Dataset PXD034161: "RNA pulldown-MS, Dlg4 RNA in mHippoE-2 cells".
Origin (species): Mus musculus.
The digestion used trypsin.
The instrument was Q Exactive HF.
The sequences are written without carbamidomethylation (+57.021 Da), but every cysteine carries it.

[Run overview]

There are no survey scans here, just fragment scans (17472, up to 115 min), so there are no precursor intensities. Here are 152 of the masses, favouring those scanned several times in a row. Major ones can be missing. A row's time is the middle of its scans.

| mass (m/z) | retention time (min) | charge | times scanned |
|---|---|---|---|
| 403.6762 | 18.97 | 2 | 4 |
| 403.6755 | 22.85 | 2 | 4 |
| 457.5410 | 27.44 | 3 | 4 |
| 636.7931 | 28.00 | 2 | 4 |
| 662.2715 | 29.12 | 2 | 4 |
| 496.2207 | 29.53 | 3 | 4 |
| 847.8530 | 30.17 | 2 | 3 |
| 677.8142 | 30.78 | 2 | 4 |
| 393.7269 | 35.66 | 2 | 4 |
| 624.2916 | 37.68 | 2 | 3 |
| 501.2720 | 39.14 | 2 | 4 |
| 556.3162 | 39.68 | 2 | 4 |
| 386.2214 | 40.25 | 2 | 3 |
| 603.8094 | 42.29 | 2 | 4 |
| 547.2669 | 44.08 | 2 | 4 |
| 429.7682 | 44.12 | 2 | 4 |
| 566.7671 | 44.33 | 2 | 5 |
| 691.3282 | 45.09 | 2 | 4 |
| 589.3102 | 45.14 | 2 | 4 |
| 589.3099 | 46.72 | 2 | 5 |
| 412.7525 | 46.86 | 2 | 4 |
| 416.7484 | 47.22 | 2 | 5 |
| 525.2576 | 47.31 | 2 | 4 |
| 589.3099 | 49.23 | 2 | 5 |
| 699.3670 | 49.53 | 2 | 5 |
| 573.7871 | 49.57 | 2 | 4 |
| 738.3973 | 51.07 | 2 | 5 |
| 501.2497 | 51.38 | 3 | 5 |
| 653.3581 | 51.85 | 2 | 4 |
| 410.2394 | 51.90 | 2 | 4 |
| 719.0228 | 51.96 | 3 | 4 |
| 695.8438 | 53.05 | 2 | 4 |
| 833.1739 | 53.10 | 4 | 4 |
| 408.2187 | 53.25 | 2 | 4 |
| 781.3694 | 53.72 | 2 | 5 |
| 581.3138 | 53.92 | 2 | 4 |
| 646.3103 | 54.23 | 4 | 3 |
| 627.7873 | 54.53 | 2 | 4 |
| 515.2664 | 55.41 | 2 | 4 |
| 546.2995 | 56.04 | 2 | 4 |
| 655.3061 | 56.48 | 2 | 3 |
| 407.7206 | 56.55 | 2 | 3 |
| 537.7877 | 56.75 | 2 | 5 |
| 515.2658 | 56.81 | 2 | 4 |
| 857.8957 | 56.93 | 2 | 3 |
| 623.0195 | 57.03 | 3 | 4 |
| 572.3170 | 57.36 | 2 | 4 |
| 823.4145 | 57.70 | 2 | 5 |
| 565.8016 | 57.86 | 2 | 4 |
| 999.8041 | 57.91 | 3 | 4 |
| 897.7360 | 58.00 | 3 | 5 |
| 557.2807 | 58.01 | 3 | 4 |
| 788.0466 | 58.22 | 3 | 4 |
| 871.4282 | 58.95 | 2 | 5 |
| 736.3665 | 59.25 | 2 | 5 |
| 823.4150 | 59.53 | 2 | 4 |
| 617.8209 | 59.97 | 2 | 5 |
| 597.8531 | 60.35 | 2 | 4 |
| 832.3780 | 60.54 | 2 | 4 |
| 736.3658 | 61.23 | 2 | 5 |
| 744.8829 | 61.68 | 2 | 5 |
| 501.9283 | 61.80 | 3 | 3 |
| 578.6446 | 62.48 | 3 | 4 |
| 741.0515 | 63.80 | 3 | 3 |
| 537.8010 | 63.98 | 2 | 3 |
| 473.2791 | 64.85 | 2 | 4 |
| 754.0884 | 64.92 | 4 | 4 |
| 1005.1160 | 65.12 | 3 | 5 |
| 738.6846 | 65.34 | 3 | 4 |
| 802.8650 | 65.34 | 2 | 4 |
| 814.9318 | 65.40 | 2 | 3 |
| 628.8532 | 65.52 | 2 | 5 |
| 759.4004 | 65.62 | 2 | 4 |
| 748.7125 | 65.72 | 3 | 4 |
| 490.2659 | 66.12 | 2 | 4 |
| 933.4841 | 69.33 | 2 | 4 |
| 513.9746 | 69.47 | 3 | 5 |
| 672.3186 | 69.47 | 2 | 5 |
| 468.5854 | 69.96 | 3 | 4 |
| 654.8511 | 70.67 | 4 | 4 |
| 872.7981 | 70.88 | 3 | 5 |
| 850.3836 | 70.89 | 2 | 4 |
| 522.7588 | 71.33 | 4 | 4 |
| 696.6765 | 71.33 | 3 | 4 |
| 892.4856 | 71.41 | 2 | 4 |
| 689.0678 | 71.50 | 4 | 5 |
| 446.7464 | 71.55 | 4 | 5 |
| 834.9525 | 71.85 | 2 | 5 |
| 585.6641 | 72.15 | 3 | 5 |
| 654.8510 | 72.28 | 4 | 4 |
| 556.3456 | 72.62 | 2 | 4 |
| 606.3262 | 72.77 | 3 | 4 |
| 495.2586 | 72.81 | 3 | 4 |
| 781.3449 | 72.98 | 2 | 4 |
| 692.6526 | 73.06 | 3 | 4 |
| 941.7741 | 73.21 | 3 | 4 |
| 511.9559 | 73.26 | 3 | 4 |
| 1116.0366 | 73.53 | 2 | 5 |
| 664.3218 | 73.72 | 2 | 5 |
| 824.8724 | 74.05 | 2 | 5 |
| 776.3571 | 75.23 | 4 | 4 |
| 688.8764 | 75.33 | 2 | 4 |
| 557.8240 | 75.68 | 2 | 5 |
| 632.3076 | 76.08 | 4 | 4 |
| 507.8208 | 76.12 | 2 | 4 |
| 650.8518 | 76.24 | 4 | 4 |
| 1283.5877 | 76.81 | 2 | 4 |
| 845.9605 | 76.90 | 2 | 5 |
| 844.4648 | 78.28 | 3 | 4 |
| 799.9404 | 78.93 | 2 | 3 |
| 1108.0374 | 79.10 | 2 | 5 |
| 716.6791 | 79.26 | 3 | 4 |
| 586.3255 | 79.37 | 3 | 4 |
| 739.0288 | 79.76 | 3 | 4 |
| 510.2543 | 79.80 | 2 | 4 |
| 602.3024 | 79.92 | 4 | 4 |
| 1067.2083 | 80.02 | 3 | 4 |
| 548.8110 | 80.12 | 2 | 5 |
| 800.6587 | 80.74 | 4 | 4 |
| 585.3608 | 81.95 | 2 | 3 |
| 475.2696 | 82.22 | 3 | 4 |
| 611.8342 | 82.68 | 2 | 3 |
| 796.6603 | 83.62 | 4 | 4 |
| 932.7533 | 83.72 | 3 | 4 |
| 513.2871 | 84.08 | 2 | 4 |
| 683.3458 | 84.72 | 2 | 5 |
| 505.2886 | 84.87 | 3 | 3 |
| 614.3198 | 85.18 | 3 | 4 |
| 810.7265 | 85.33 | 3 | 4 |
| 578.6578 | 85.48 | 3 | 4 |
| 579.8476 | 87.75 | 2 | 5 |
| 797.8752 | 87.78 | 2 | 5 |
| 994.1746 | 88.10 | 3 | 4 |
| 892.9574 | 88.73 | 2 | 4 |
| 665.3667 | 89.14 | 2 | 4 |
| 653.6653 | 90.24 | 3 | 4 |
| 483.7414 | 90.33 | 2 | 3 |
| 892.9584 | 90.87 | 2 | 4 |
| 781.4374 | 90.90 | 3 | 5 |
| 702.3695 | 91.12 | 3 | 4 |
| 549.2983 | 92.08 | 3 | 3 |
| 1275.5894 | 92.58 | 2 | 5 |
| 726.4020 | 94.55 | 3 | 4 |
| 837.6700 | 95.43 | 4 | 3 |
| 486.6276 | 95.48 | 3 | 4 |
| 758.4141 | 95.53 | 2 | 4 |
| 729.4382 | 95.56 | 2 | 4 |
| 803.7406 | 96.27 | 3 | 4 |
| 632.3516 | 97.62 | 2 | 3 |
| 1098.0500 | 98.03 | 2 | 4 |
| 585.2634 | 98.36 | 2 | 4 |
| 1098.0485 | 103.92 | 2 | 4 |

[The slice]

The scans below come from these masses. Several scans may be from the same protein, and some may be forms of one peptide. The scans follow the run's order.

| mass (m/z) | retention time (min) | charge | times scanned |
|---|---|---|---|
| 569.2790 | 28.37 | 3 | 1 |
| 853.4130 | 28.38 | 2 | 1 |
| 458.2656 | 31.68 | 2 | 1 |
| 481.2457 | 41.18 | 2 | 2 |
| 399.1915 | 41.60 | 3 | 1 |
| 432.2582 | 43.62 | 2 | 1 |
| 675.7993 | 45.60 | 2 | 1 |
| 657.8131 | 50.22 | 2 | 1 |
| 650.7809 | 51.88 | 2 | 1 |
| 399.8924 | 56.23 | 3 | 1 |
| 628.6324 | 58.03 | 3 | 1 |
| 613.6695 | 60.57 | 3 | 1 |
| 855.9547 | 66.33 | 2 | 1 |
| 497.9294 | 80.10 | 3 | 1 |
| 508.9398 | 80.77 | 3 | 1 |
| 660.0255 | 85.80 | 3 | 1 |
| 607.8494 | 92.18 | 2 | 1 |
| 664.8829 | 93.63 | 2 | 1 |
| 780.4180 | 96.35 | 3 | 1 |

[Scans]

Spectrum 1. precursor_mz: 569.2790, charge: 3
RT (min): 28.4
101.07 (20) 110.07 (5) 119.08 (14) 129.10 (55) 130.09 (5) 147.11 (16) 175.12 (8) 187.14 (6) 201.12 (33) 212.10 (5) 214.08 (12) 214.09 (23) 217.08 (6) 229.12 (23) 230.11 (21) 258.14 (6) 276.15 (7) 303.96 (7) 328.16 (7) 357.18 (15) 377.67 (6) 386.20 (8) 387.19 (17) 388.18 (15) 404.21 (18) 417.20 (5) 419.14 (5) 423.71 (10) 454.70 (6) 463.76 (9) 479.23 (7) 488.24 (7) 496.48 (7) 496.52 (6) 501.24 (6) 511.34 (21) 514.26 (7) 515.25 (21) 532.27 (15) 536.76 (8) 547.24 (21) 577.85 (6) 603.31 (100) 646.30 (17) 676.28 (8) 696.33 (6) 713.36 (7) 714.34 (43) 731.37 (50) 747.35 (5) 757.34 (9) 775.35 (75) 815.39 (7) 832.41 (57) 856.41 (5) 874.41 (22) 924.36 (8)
Assignments: 147.11: y1, 276.15: y2, 404.21: y3, 532.27: y4, 603.31: y5, 731.37: y6, 832.41: y7, 229.12: b2, 775.35: b7, 388.18: b7++, 874.41: b8, 488.24: b9++, 129.10: y1-H2O, 130.09: y1-NH3, 258.14: y2-H2O, 386.20: y3-H2O, 387.19: y3-NH3, 514.26: y4-H2O, 515.25: y4-NH3, 713.36: y6-H2O, 714.34: y6-NH3, 357.18: y6-H2O++, 815.39: y7-NH3, 757.34: b7-H2O, 856.41: b8-H2O, 479.23: b9-H2O++, 201.12: a2, 212.10: int TQ-H2O, 217.08: int TD, 230.11: int TQ, 328.16: int QAQ, 419.14: int TDSD, 101.07: immonium Q
Likeliest peptide: VEKTDSDVTQAQQEK (99%)
From: Protein angel homolog 2 (Angel2, Q8K1C0)

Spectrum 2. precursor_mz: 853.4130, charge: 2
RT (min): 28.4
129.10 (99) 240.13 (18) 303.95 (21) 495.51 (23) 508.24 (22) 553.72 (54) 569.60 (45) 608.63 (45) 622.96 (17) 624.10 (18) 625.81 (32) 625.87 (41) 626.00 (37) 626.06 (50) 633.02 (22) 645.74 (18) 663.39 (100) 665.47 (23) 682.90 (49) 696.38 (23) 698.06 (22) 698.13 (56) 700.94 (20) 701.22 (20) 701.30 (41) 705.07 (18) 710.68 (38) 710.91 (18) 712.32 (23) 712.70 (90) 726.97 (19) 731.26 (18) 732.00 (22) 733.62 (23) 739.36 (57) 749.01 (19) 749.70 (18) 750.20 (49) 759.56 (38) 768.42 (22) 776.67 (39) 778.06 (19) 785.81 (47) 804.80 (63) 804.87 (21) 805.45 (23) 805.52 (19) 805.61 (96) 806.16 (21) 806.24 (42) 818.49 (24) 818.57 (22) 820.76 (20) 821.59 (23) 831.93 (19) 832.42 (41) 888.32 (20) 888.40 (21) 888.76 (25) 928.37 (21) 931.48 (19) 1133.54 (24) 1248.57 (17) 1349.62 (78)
Assignments: 832.42: y7, 931.48: y8, 1133.54: y10, 1248.57: y11, 1349.62: y12, 739.36: y13++, 129.10: y1-H2O
Likeliest peptide: VEKTDSDVTQAQQEK (90%)
From: Protein angel homolog 2 (Angel2, Q8K1C0)

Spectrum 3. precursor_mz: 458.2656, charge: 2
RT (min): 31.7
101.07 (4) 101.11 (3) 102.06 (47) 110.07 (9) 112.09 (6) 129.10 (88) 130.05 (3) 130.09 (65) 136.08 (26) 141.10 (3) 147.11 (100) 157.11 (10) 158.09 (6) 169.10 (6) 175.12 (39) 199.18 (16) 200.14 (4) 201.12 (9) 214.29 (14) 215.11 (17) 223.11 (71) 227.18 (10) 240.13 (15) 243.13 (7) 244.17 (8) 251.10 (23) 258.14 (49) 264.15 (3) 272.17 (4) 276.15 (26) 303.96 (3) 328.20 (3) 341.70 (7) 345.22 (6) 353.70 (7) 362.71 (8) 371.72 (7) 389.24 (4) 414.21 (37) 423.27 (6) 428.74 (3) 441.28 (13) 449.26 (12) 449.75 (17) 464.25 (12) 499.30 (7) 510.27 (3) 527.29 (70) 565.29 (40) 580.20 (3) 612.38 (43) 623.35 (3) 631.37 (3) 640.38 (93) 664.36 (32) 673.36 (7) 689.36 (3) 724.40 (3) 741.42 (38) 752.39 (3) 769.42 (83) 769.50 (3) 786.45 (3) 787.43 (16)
Assignments: 147.11: y1, 276.15: y2, 389.24: y3, 631.37: y5, 414.21: b3, 527.29: b4, 264.15: b4++, 640.38: b5, 769.42: b6, 129.10: y1-H2O, 130.09: y1-NH3, 258.14: y2-H2O, 510.27: b4-NH3, 623.35: b5-NH3, 752.39: b6-NH3, 499.30: a4, 612.38: a5, 741.42: a6, 449.26: precursor-H2O++, 449.75: precursor-NH3++, 199.18: int LL-CO, 227.18: int LL, 243.13: int EL, 101.07: immonium Q, 101.11: immonium K, 102.06: immonium E, 112.09: immonium R-NH3
Likeliest peptide: RQELLEK (98%)
From: A-kinase anchor protein 8 (Akap8, Q9DBR0) (or a close relative)

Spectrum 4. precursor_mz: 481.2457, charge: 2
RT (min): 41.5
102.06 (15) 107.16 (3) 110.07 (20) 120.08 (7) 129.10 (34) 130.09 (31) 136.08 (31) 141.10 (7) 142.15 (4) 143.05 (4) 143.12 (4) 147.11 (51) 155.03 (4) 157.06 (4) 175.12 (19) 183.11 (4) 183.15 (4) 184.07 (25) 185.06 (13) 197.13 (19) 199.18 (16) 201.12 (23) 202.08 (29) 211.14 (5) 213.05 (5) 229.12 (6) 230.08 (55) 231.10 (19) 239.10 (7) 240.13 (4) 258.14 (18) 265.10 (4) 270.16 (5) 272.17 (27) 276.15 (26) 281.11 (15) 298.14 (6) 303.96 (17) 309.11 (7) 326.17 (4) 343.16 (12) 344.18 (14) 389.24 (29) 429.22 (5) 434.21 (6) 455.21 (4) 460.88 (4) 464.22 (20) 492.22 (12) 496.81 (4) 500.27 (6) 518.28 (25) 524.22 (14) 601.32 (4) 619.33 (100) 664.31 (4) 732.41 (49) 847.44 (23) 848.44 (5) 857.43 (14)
Assignments: 147.11: y1, 276.15: y2, 389.24: y3, 518.28: y4, 619.33: y5, 732.41: y6, 847.44: y7, 230.08: b2, 343.16: b3, 129.10: y1-H2O, 130.09: y1-NH3, 258.14: y2-H2O, 500.27: y4-H2O, 601.32: y5-H2O, 213.05: b2-NH3, 202.08: a2, 201.12: int DL-CO, 229.12: int DL, 231.10: int TE, 326.17: int LTE-H2O, 344.18: int LTE, 102.06: immonium E
Likeliest peptide: NDLTEIEK (99%)
From: Proteasome activator complex subunit 4 (Psme4, Q5SSW2)

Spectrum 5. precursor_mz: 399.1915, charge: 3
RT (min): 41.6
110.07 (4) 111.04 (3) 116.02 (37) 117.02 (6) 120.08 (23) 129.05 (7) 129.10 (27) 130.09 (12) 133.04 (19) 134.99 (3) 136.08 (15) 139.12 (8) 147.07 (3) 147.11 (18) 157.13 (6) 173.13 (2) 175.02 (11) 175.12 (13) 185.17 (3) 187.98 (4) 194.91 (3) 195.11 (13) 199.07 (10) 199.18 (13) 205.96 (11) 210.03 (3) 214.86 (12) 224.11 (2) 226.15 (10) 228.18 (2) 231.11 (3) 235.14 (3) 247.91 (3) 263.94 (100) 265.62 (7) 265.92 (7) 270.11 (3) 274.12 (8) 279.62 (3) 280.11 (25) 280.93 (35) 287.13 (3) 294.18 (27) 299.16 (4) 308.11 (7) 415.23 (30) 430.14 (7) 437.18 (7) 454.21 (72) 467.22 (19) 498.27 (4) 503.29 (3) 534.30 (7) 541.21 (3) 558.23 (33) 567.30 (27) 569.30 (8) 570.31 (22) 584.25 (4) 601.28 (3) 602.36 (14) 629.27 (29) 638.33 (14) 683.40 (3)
Assignments: 147.11: y1, 294.18: y2, 454.21: y3, 567.30: y4, 638.33: y5, 226.15: b2, 558.23: b5, 279.62: b5++, 629.27: b6, 129.10: y1-H2O, 130.09: y1-NH3, 437.18: y3-NH3, 541.21: b5-NH3, 601.28: a6, 270.11: int PDG, 430.14: int PDGC, 120.08: immonium F, 133.04: immonium C(cam)
Likeliest peptide: KPDGCAICFK (99%)
From: Protein angel homolog 2 (Angel2, Q8K1C0)

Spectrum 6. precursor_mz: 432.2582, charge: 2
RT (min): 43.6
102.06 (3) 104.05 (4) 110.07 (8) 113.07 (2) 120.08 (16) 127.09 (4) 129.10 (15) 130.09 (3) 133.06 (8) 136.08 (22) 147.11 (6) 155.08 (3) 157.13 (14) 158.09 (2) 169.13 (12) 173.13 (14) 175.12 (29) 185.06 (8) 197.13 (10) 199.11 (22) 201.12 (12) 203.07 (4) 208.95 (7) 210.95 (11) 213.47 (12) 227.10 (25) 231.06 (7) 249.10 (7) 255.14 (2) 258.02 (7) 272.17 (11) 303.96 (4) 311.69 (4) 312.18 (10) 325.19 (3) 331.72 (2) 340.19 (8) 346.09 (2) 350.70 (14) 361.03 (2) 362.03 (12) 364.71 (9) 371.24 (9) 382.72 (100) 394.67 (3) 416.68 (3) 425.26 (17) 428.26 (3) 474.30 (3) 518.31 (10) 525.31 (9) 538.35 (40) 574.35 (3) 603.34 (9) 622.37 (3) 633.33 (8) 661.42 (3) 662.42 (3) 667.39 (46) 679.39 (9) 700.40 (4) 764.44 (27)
Assignments: 175.12: y1, 312.18: y2, 425.26: y3, 538.35: y4, 667.39: y5, 764.44: y6, 382.72: y6++, 197.13: b2, 158.09: y1-NH3, 325.19: y5-H2O++, 169.13: a2, 199.11: int PE-CO, 227.10: int PE, 340.19: int PEL, 102.06: immonium E, 110.07: immonium H
Likeliest peptide: VPELLHR (99%)
From: Proteasome activator complex subunit 4 (Psme4, Q5SSW2)

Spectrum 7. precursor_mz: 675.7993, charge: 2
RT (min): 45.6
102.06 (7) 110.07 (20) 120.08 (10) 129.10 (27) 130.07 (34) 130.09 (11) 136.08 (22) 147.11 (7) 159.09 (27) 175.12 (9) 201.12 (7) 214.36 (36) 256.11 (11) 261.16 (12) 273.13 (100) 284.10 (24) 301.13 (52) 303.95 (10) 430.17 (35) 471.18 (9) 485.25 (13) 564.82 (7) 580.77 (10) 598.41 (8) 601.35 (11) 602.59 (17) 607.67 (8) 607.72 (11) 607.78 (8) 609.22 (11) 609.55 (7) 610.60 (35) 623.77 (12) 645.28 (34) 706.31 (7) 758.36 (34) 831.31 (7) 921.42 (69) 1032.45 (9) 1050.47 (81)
Assignments: 147.11: y1, 261.16: y2, 485.25: y4, 645.28: y5, 758.36: y6, 921.42: y7, 1050.47: y8, 301.13: b2, 430.17: b3, 129.10: y1-H2O, 130.09: y1-NH3, 1032.45: y8-H2O, 284.10: b2-NH3, 273.13: a2, 102.06: immonium E, 110.07: immonium H, 136.08: immonium Y, 159.09: immonium W
Likeliest peptide: NWEYLCSHNK (99%)
From: Protein angel homolog 2 (Angel2, Q8K1C0)

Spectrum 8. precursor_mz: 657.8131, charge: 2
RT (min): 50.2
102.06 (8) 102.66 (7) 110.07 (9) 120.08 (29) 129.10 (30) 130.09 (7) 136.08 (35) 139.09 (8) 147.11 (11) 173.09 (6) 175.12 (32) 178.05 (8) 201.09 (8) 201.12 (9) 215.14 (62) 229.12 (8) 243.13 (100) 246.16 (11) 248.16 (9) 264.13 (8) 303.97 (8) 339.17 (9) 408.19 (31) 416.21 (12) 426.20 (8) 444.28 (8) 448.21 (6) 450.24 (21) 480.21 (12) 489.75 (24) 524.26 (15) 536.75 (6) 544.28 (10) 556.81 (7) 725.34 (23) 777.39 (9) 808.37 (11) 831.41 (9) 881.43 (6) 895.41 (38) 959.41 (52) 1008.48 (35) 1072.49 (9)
Assignments: 175.12: y1, 246.16: y2, 450.24: y4, 725.34: y6, 959.41: y8, 480.21: y8++, 1072.49: y9, 536.75: y9++, 243.13: b2, 808.37: y7-CH4SO, 895.41: y8-CH4SO, 448.21: y8-CH4SO++, 215.14: a2, 201.12: int IS, 102.06: immonium E, 120.08: immonium F
Likeliest peptide: LEISM[Oxidation]M[Oxidation]QGFAR (99%)
From: Proteasome activator complex subunit 4 (Psme4, Q5SSW2)

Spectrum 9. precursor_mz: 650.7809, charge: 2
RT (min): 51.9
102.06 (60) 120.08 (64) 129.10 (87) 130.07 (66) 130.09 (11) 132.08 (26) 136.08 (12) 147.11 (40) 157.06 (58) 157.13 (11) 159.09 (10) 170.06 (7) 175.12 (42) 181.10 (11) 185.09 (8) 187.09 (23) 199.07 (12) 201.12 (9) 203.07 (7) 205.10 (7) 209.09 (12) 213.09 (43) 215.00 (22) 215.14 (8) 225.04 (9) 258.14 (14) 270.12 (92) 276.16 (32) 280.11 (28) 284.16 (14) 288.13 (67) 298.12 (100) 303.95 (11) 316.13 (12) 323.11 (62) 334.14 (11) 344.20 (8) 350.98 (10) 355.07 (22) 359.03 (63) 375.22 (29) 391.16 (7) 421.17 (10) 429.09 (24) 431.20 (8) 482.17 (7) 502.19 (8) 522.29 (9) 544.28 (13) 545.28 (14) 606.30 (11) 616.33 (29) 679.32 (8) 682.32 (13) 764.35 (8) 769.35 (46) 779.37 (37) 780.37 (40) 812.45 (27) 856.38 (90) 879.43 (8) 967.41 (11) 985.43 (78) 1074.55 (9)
Assignments: 147.11: y1, 276.16: y2, 375.22: y3, 522.29: y4, 682.32: y5, 769.35: y6, 856.38: y7, 985.43: y8, 316.13: b2, 129.10: y1-H2O, 130.09: y1-NH3, 258.14: y2-H2O, 967.41: y8-H2O, 298.12: b2-H2O, 102.06: a1, 288.13: a2, 482.17: int SSCF, 120.08: immonium F, 159.09: immonium W
Likeliest peptide: EWESSCFVEK (99%)
From: Proteasome activator complex subunit 4 (Psme4, Q5SSW2)

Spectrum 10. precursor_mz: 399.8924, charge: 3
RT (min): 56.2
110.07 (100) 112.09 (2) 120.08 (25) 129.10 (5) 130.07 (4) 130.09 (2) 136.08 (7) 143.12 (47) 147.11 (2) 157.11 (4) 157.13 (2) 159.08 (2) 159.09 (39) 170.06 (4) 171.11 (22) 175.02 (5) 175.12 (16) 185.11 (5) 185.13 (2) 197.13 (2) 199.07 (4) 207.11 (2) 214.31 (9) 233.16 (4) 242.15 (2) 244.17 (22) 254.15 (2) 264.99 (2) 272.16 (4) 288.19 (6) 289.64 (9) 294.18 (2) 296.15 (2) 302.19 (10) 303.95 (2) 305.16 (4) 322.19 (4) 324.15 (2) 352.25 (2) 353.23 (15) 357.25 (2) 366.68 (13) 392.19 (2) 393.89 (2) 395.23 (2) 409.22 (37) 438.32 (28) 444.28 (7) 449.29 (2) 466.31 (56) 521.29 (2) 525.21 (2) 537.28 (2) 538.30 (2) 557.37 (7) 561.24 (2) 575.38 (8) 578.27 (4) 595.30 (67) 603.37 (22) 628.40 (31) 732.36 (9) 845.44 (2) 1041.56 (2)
Assignments: 175.12: y1, 322.19: y2, 409.22: y3, 595.30: y4, 732.36: y5, 366.68: y5++, 845.44: y6, 1041.56: y8, 521.29: y8++, 353.23: b3, 466.31: b4, 603.37: b5, 302.19: b5++, 395.23: b6++, 157.11: y1-H2O, 305.16: y2-NH3, 392.19: y3-NH3, 578.27: y4-NH3, 289.64: y4-NH3++, 449.29: b4-NH3, 438.32: a4, 575.38: a5, 393.89: precursor-H2O+++, 197.13: int PV, 296.15: int HW-CO, 324.15: int HW, 110.07: immonium H, 112.09: immonium R-NH3, 120.08: immonium F, 159.09: immonium W
Likeliest peptide: RPVLHWSFR (99%)
From: Protein angel homolog 2 (Angel2, Q8K1C0)

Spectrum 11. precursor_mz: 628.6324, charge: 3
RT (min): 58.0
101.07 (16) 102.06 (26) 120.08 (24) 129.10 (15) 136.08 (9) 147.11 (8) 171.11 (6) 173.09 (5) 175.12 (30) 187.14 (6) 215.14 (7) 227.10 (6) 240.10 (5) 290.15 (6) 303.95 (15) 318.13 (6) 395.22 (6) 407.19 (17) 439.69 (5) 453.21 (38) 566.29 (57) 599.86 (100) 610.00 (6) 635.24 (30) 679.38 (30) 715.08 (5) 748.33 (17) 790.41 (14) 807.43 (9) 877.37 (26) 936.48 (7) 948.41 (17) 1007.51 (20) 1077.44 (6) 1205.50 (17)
Assignments: 175.12: y1, 290.15: y2, 453.21: y3, 566.29: y4, 679.38: y5, 807.43: y6, 936.48: y7, 1007.51: y8, 635.24: b5, 318.13: b5++, 748.33: b6, 877.37: b7, 948.41: b8, 1077.44: b9, 1205.50: b10, 790.41: y6-NH3, 395.22: y6-H2O++, 101.07: immonium Q, 102.06: immonium E, 136.08: immonium Y
Likeliest peptide: SREDM[Oxidation]IEAEQIIYDR (99%)
From: Proteasome activator complex subunit 4 (Psme4, Q5SSW2)

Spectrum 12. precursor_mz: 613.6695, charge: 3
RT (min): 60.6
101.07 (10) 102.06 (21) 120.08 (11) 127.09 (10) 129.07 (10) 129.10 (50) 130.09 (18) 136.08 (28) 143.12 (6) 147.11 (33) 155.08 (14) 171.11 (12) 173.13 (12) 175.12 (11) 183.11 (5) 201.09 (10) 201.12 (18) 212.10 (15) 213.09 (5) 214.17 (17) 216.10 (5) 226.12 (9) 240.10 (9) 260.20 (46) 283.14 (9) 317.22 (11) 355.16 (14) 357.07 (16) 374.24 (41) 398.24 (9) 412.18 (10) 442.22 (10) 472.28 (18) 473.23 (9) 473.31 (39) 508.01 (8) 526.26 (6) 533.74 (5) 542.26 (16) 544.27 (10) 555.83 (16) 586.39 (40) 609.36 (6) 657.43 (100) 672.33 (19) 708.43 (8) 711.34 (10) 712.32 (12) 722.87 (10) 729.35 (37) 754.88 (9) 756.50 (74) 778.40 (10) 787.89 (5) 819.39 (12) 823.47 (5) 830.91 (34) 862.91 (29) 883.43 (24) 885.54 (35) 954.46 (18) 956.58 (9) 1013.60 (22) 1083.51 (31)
Assignments: 147.11: y1, 260.20: y2, 317.22: y3, 374.24: y4, 473.31: y5, 586.39: y6, 657.43: y7, 756.50: y8, 885.54: y9, 956.58: y10, 1013.60: y11, 555.83: y12++, 473.23: b4, 544.27: b5, 672.33: b6, 729.35: b7, 883.43: b9, 442.22: b9++, 954.46: b10, 1083.51: b11, 542.26: b11++, 129.10: y1-H2O, 130.09: y1-NH3, 355.16: b3-NH3, 526.26: b5-H2O, 711.34: b7-H2O, 712.32: b7-NH3, 533.74: b11-NH3++, 127.09: int GP-CO, 129.07: int GA, 143.12: int VA-CO, 155.08: int GP, 171.11: int VA, 201.09: int AE, 212.10: int GPG, 216.10: int NT, 226.12: int PGA, 283.14: int QGP, 101.07: immonium Q, 102.06: immonium E
Likeliest peptide: KENTAQGPGAEVALVGGLK (99%)
From: Protein angel homolog 2 (Angel2, Q8K1C0)

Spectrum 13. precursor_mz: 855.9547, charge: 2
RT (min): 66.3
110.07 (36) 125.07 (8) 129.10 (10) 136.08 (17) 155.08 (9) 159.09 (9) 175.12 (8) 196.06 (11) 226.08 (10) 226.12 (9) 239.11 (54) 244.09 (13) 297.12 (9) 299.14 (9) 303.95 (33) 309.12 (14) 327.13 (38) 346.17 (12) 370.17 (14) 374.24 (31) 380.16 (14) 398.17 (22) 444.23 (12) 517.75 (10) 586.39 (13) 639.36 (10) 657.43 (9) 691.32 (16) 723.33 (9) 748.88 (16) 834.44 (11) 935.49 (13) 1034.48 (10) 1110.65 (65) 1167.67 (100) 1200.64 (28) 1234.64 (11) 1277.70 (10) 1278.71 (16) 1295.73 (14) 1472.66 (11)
Compared with scan 12, the neutral mass is about 128.09 Da lighter. Shared peaks include that scan's y4, y6 and y7.
Assignments: 374.24: y4, 586.39: y6, 657.43: y7, 1110.65: y12, 1167.67: y13, 1295.73: y14, 244.09: b2, 129.10: y1-H2O, 1278.71: y14-NH3, 639.36: y14-H2O++, 226.08: b2-H2O, 327.13: b3-H2O, 398.17: b4-H2O, 155.08: int GP, 226.12: int PGA
Likeliest peptide: ENTAQGPGAEVALVGGLK (90%)
From: Protein angel homolog 2 (Angel2, Q8K1C0)
Another precursor seems to contribute: RGPDHQPVM[Oxidation]PQADALTLFSSPQR, 3+, precursor 855.43. Ions: 175.12: y1, 691.32: b6, 935.49: y8, 1034.48: b9, 1234.64: y11

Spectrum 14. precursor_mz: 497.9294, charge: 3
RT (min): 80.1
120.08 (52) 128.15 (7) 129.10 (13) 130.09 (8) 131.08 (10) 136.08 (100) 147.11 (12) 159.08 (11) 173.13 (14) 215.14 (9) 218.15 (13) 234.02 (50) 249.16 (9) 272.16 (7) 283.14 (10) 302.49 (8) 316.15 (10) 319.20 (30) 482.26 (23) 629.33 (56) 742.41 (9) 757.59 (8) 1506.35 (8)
Assignments: 147.11: y1, 218.15: y2, 319.20: y3, 482.26: y4, 629.33: y5, 742.41: y6, 159.08: b2, 272.16: b3, 129.10: y1-H2O, 130.09: y1-NH3, 131.08: a2, 215.14: int IT, 316.15: int TVD, 120.08: immonium F, 136.08: immonium Y
Likeliest peptide: SAITVDYIFYTAK (99%)
From: Protein angel homolog 2 (Angel2, Q8K1C0)

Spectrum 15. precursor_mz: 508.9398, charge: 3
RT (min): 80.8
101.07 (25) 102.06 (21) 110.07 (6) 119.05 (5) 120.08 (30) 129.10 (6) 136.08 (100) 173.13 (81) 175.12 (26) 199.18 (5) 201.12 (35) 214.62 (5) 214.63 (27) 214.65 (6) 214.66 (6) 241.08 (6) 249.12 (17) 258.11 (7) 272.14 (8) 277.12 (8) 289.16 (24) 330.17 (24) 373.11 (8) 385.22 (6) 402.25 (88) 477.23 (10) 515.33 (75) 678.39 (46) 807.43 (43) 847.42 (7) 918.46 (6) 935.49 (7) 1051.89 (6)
Assignments: 175.12: y1, 289.16: y2, 402.25: y3, 515.33: y4, 678.39: y5, 807.43: y6, 935.49: y7, 201.12: b2, 330.17: b3, 477.23: b4, 847.42: b7, 272.14: y2-NH3, 385.22: y3-NH3, 918.46: y7-NH3, 173.13: a2, 249.12: int EF-CO, 258.11: int QE, 277.12: int EF, 101.07: immonium Q, 102.06: immonium E, 120.08: immonium F, 136.08: immonium Y
Likeliest peptide: TVEFLQEYIINR (99%)
From: A-kinase anchor protein 8 (Akap8, Q9DBR0)

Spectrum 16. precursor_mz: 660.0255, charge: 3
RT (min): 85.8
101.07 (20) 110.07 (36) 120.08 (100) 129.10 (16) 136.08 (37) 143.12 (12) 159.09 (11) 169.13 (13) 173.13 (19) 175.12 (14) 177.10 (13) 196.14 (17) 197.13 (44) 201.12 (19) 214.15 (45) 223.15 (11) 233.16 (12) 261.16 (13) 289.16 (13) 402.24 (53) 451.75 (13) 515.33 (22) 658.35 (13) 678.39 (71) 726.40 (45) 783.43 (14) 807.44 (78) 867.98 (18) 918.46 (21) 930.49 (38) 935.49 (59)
Relative to scan 15, the neutral mass is about 453.26 Da heavier. The peaks in common include scan 15's y1, y2, y3, y4, y5, y6 and y7. Moved by the same mass: scan 15's b3 to 783.43 (b7 here), b4 to 930.49 (b8 here).
Assignments: 175.12: y1, 289.16: y2, 402.24: y3, 515.33: y4, 678.39: y5, 807.44: y6, 935.49: y7, 783.43: b7, 930.49: b8, 918.46: y7-NH3, 173.13: int TV-CO, 201.12: int TV, 233.16: int FL-CO, 261.16: int FL, 101.07: immonium Q, 120.08: immonium F, 136.08: immonium Y
Likeliest peptide: LPDKTVEFLQEYIINR (99%)
From: A-kinase anchor protein 8 (Akap8, Q9DBR0)

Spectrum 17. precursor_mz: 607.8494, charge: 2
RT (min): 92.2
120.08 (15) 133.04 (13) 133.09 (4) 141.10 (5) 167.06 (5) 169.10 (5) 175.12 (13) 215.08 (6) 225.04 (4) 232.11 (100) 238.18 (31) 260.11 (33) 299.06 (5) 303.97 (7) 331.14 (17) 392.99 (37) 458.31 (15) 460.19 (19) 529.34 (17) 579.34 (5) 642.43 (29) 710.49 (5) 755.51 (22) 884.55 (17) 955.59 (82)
Assignments: 175.12: y1, 458.31: y4, 529.34: y5, 642.43: y6, 755.51: y7, 884.55: y8, 955.59: y9, 260.11: b2, 331.14: b3, 460.19: b4, 133.04: a1, 232.11: a2
Likeliest peptide: CVAEIIAGLIR (99%)
From: Proteasome activator complex subunit 4 (Psme4, Q5SSW2)

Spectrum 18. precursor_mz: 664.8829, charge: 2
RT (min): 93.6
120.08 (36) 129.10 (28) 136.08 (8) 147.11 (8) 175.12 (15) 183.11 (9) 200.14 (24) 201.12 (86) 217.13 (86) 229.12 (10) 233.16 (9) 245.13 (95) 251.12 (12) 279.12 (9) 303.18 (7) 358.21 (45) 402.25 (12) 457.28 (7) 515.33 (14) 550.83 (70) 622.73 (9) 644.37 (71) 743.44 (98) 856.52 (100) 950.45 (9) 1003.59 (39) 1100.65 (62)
Assignments: 175.12: y1, 303.18: y2, 402.25: y3, 515.33: y4, 644.37: y5, 743.44: y6, 856.52: y7, 1003.59: y8, 1100.65: y9, 550.83: y9++, 229.12: b2, 201.12: a2, 217.13: int PF-CO, 245.13: int PF, 358.21: int PFL, 457.28: int VPFL, 120.08: immonium F
Likeliest peptide: EVPFLVELVQR (99%)
From: Endonuclease V (Endov, Q8C9A2)

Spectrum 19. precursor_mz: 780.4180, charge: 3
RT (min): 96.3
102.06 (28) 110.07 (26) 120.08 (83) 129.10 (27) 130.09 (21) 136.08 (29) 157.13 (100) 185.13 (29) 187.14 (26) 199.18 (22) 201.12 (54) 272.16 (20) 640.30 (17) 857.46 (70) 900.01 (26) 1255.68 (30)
Assignments: 857.46: y7, 1255.68: y11, 185.13: b2, 272.16: b3, 129.10: y1-H2O, 130.09: y1-NH3, 157.13: a2, 201.12: int IS, 102.06: immonium E, 110.07: immonium H, 120.08: immonium F, 136.08: immonium Y
Likeliest peptide: AISYFEIFLPTSLPPELHHK (60%)
From: Proteasome activator complex subunit 4 (Psme4, Q5SSW2), if the peptide is right

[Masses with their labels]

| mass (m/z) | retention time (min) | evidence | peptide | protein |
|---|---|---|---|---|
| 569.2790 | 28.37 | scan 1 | VEKTDSDVTQAQQEK | Angel2 |
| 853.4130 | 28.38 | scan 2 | VEKTDSDVTQAQQEK | Angel2 |
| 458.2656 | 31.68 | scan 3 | RQELLEK | Akap8 (or a close relative) |
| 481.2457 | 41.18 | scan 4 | NDLTEIEK | Psme4 |
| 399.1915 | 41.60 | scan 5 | KPDGCAICFK | Angel2 |
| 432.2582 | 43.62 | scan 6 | VPELLHR | Psme4 |
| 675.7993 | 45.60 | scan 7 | NWEYLCSHNK | Angel2 |
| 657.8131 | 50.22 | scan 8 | LEISM[Oxidation]M[Oxidation]QGFAR | Psme4 |
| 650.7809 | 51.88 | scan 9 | EWESSCFVEK | Psme4 |
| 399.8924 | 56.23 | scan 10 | RPVLHWSFR | Angel2 |
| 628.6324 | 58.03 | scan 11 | SREDM[Oxidation]IEAEQIIYDR | Psme4 |
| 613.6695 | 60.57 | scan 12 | KENTAQGPGAEVALVGGLK | Angel2 |
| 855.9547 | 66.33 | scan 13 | ENTAQGPGAEVALVGGLK | Angel2 |
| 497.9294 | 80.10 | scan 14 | SAITVDYIFYTAK | Angel2 |
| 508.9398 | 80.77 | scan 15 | TVEFLQEYIINR | Akap8 |
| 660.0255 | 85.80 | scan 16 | LPDKTVEFLQEYIINR | Akap8 |
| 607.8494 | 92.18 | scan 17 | CVAEIIAGLIR | Psme4 |
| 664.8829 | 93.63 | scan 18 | EVPFLVELVQR | Endov |
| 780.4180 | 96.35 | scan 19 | AISYFEIFLPTSLPPELHHK (uncertain) | Psme4, if the peptide is right |

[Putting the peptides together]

- Scans 1, 2, 5, 7, 10, 12, 13 and 14: 7 peptides of Protein angel homolog 2 (Angel2, Q8K1C0). These scans cover residues 134-143, 192-200, 250-259, 417-431 and 474-505 of its 544 residues.
- Scans 3, 15 and 16: 3 peptides of A-kinase anchor protein 8 (Akap8, Q9DBR0). These scans cover residues 422-437 and 445-451 of its 687 residues. 1 of the peptides could also come from a close relative.
- Scans 4, 6, 8, 9, 11 and 17: 6 peptides of Proteasome activator complex subunit 4 (Psme4, Q5SSW2). These scans cover residues 111-121, 527-534, 1262-1271, 1298-1312, 1378-1388 and 1479-1485 of its 1843 residues. Scan 19 may belong here too.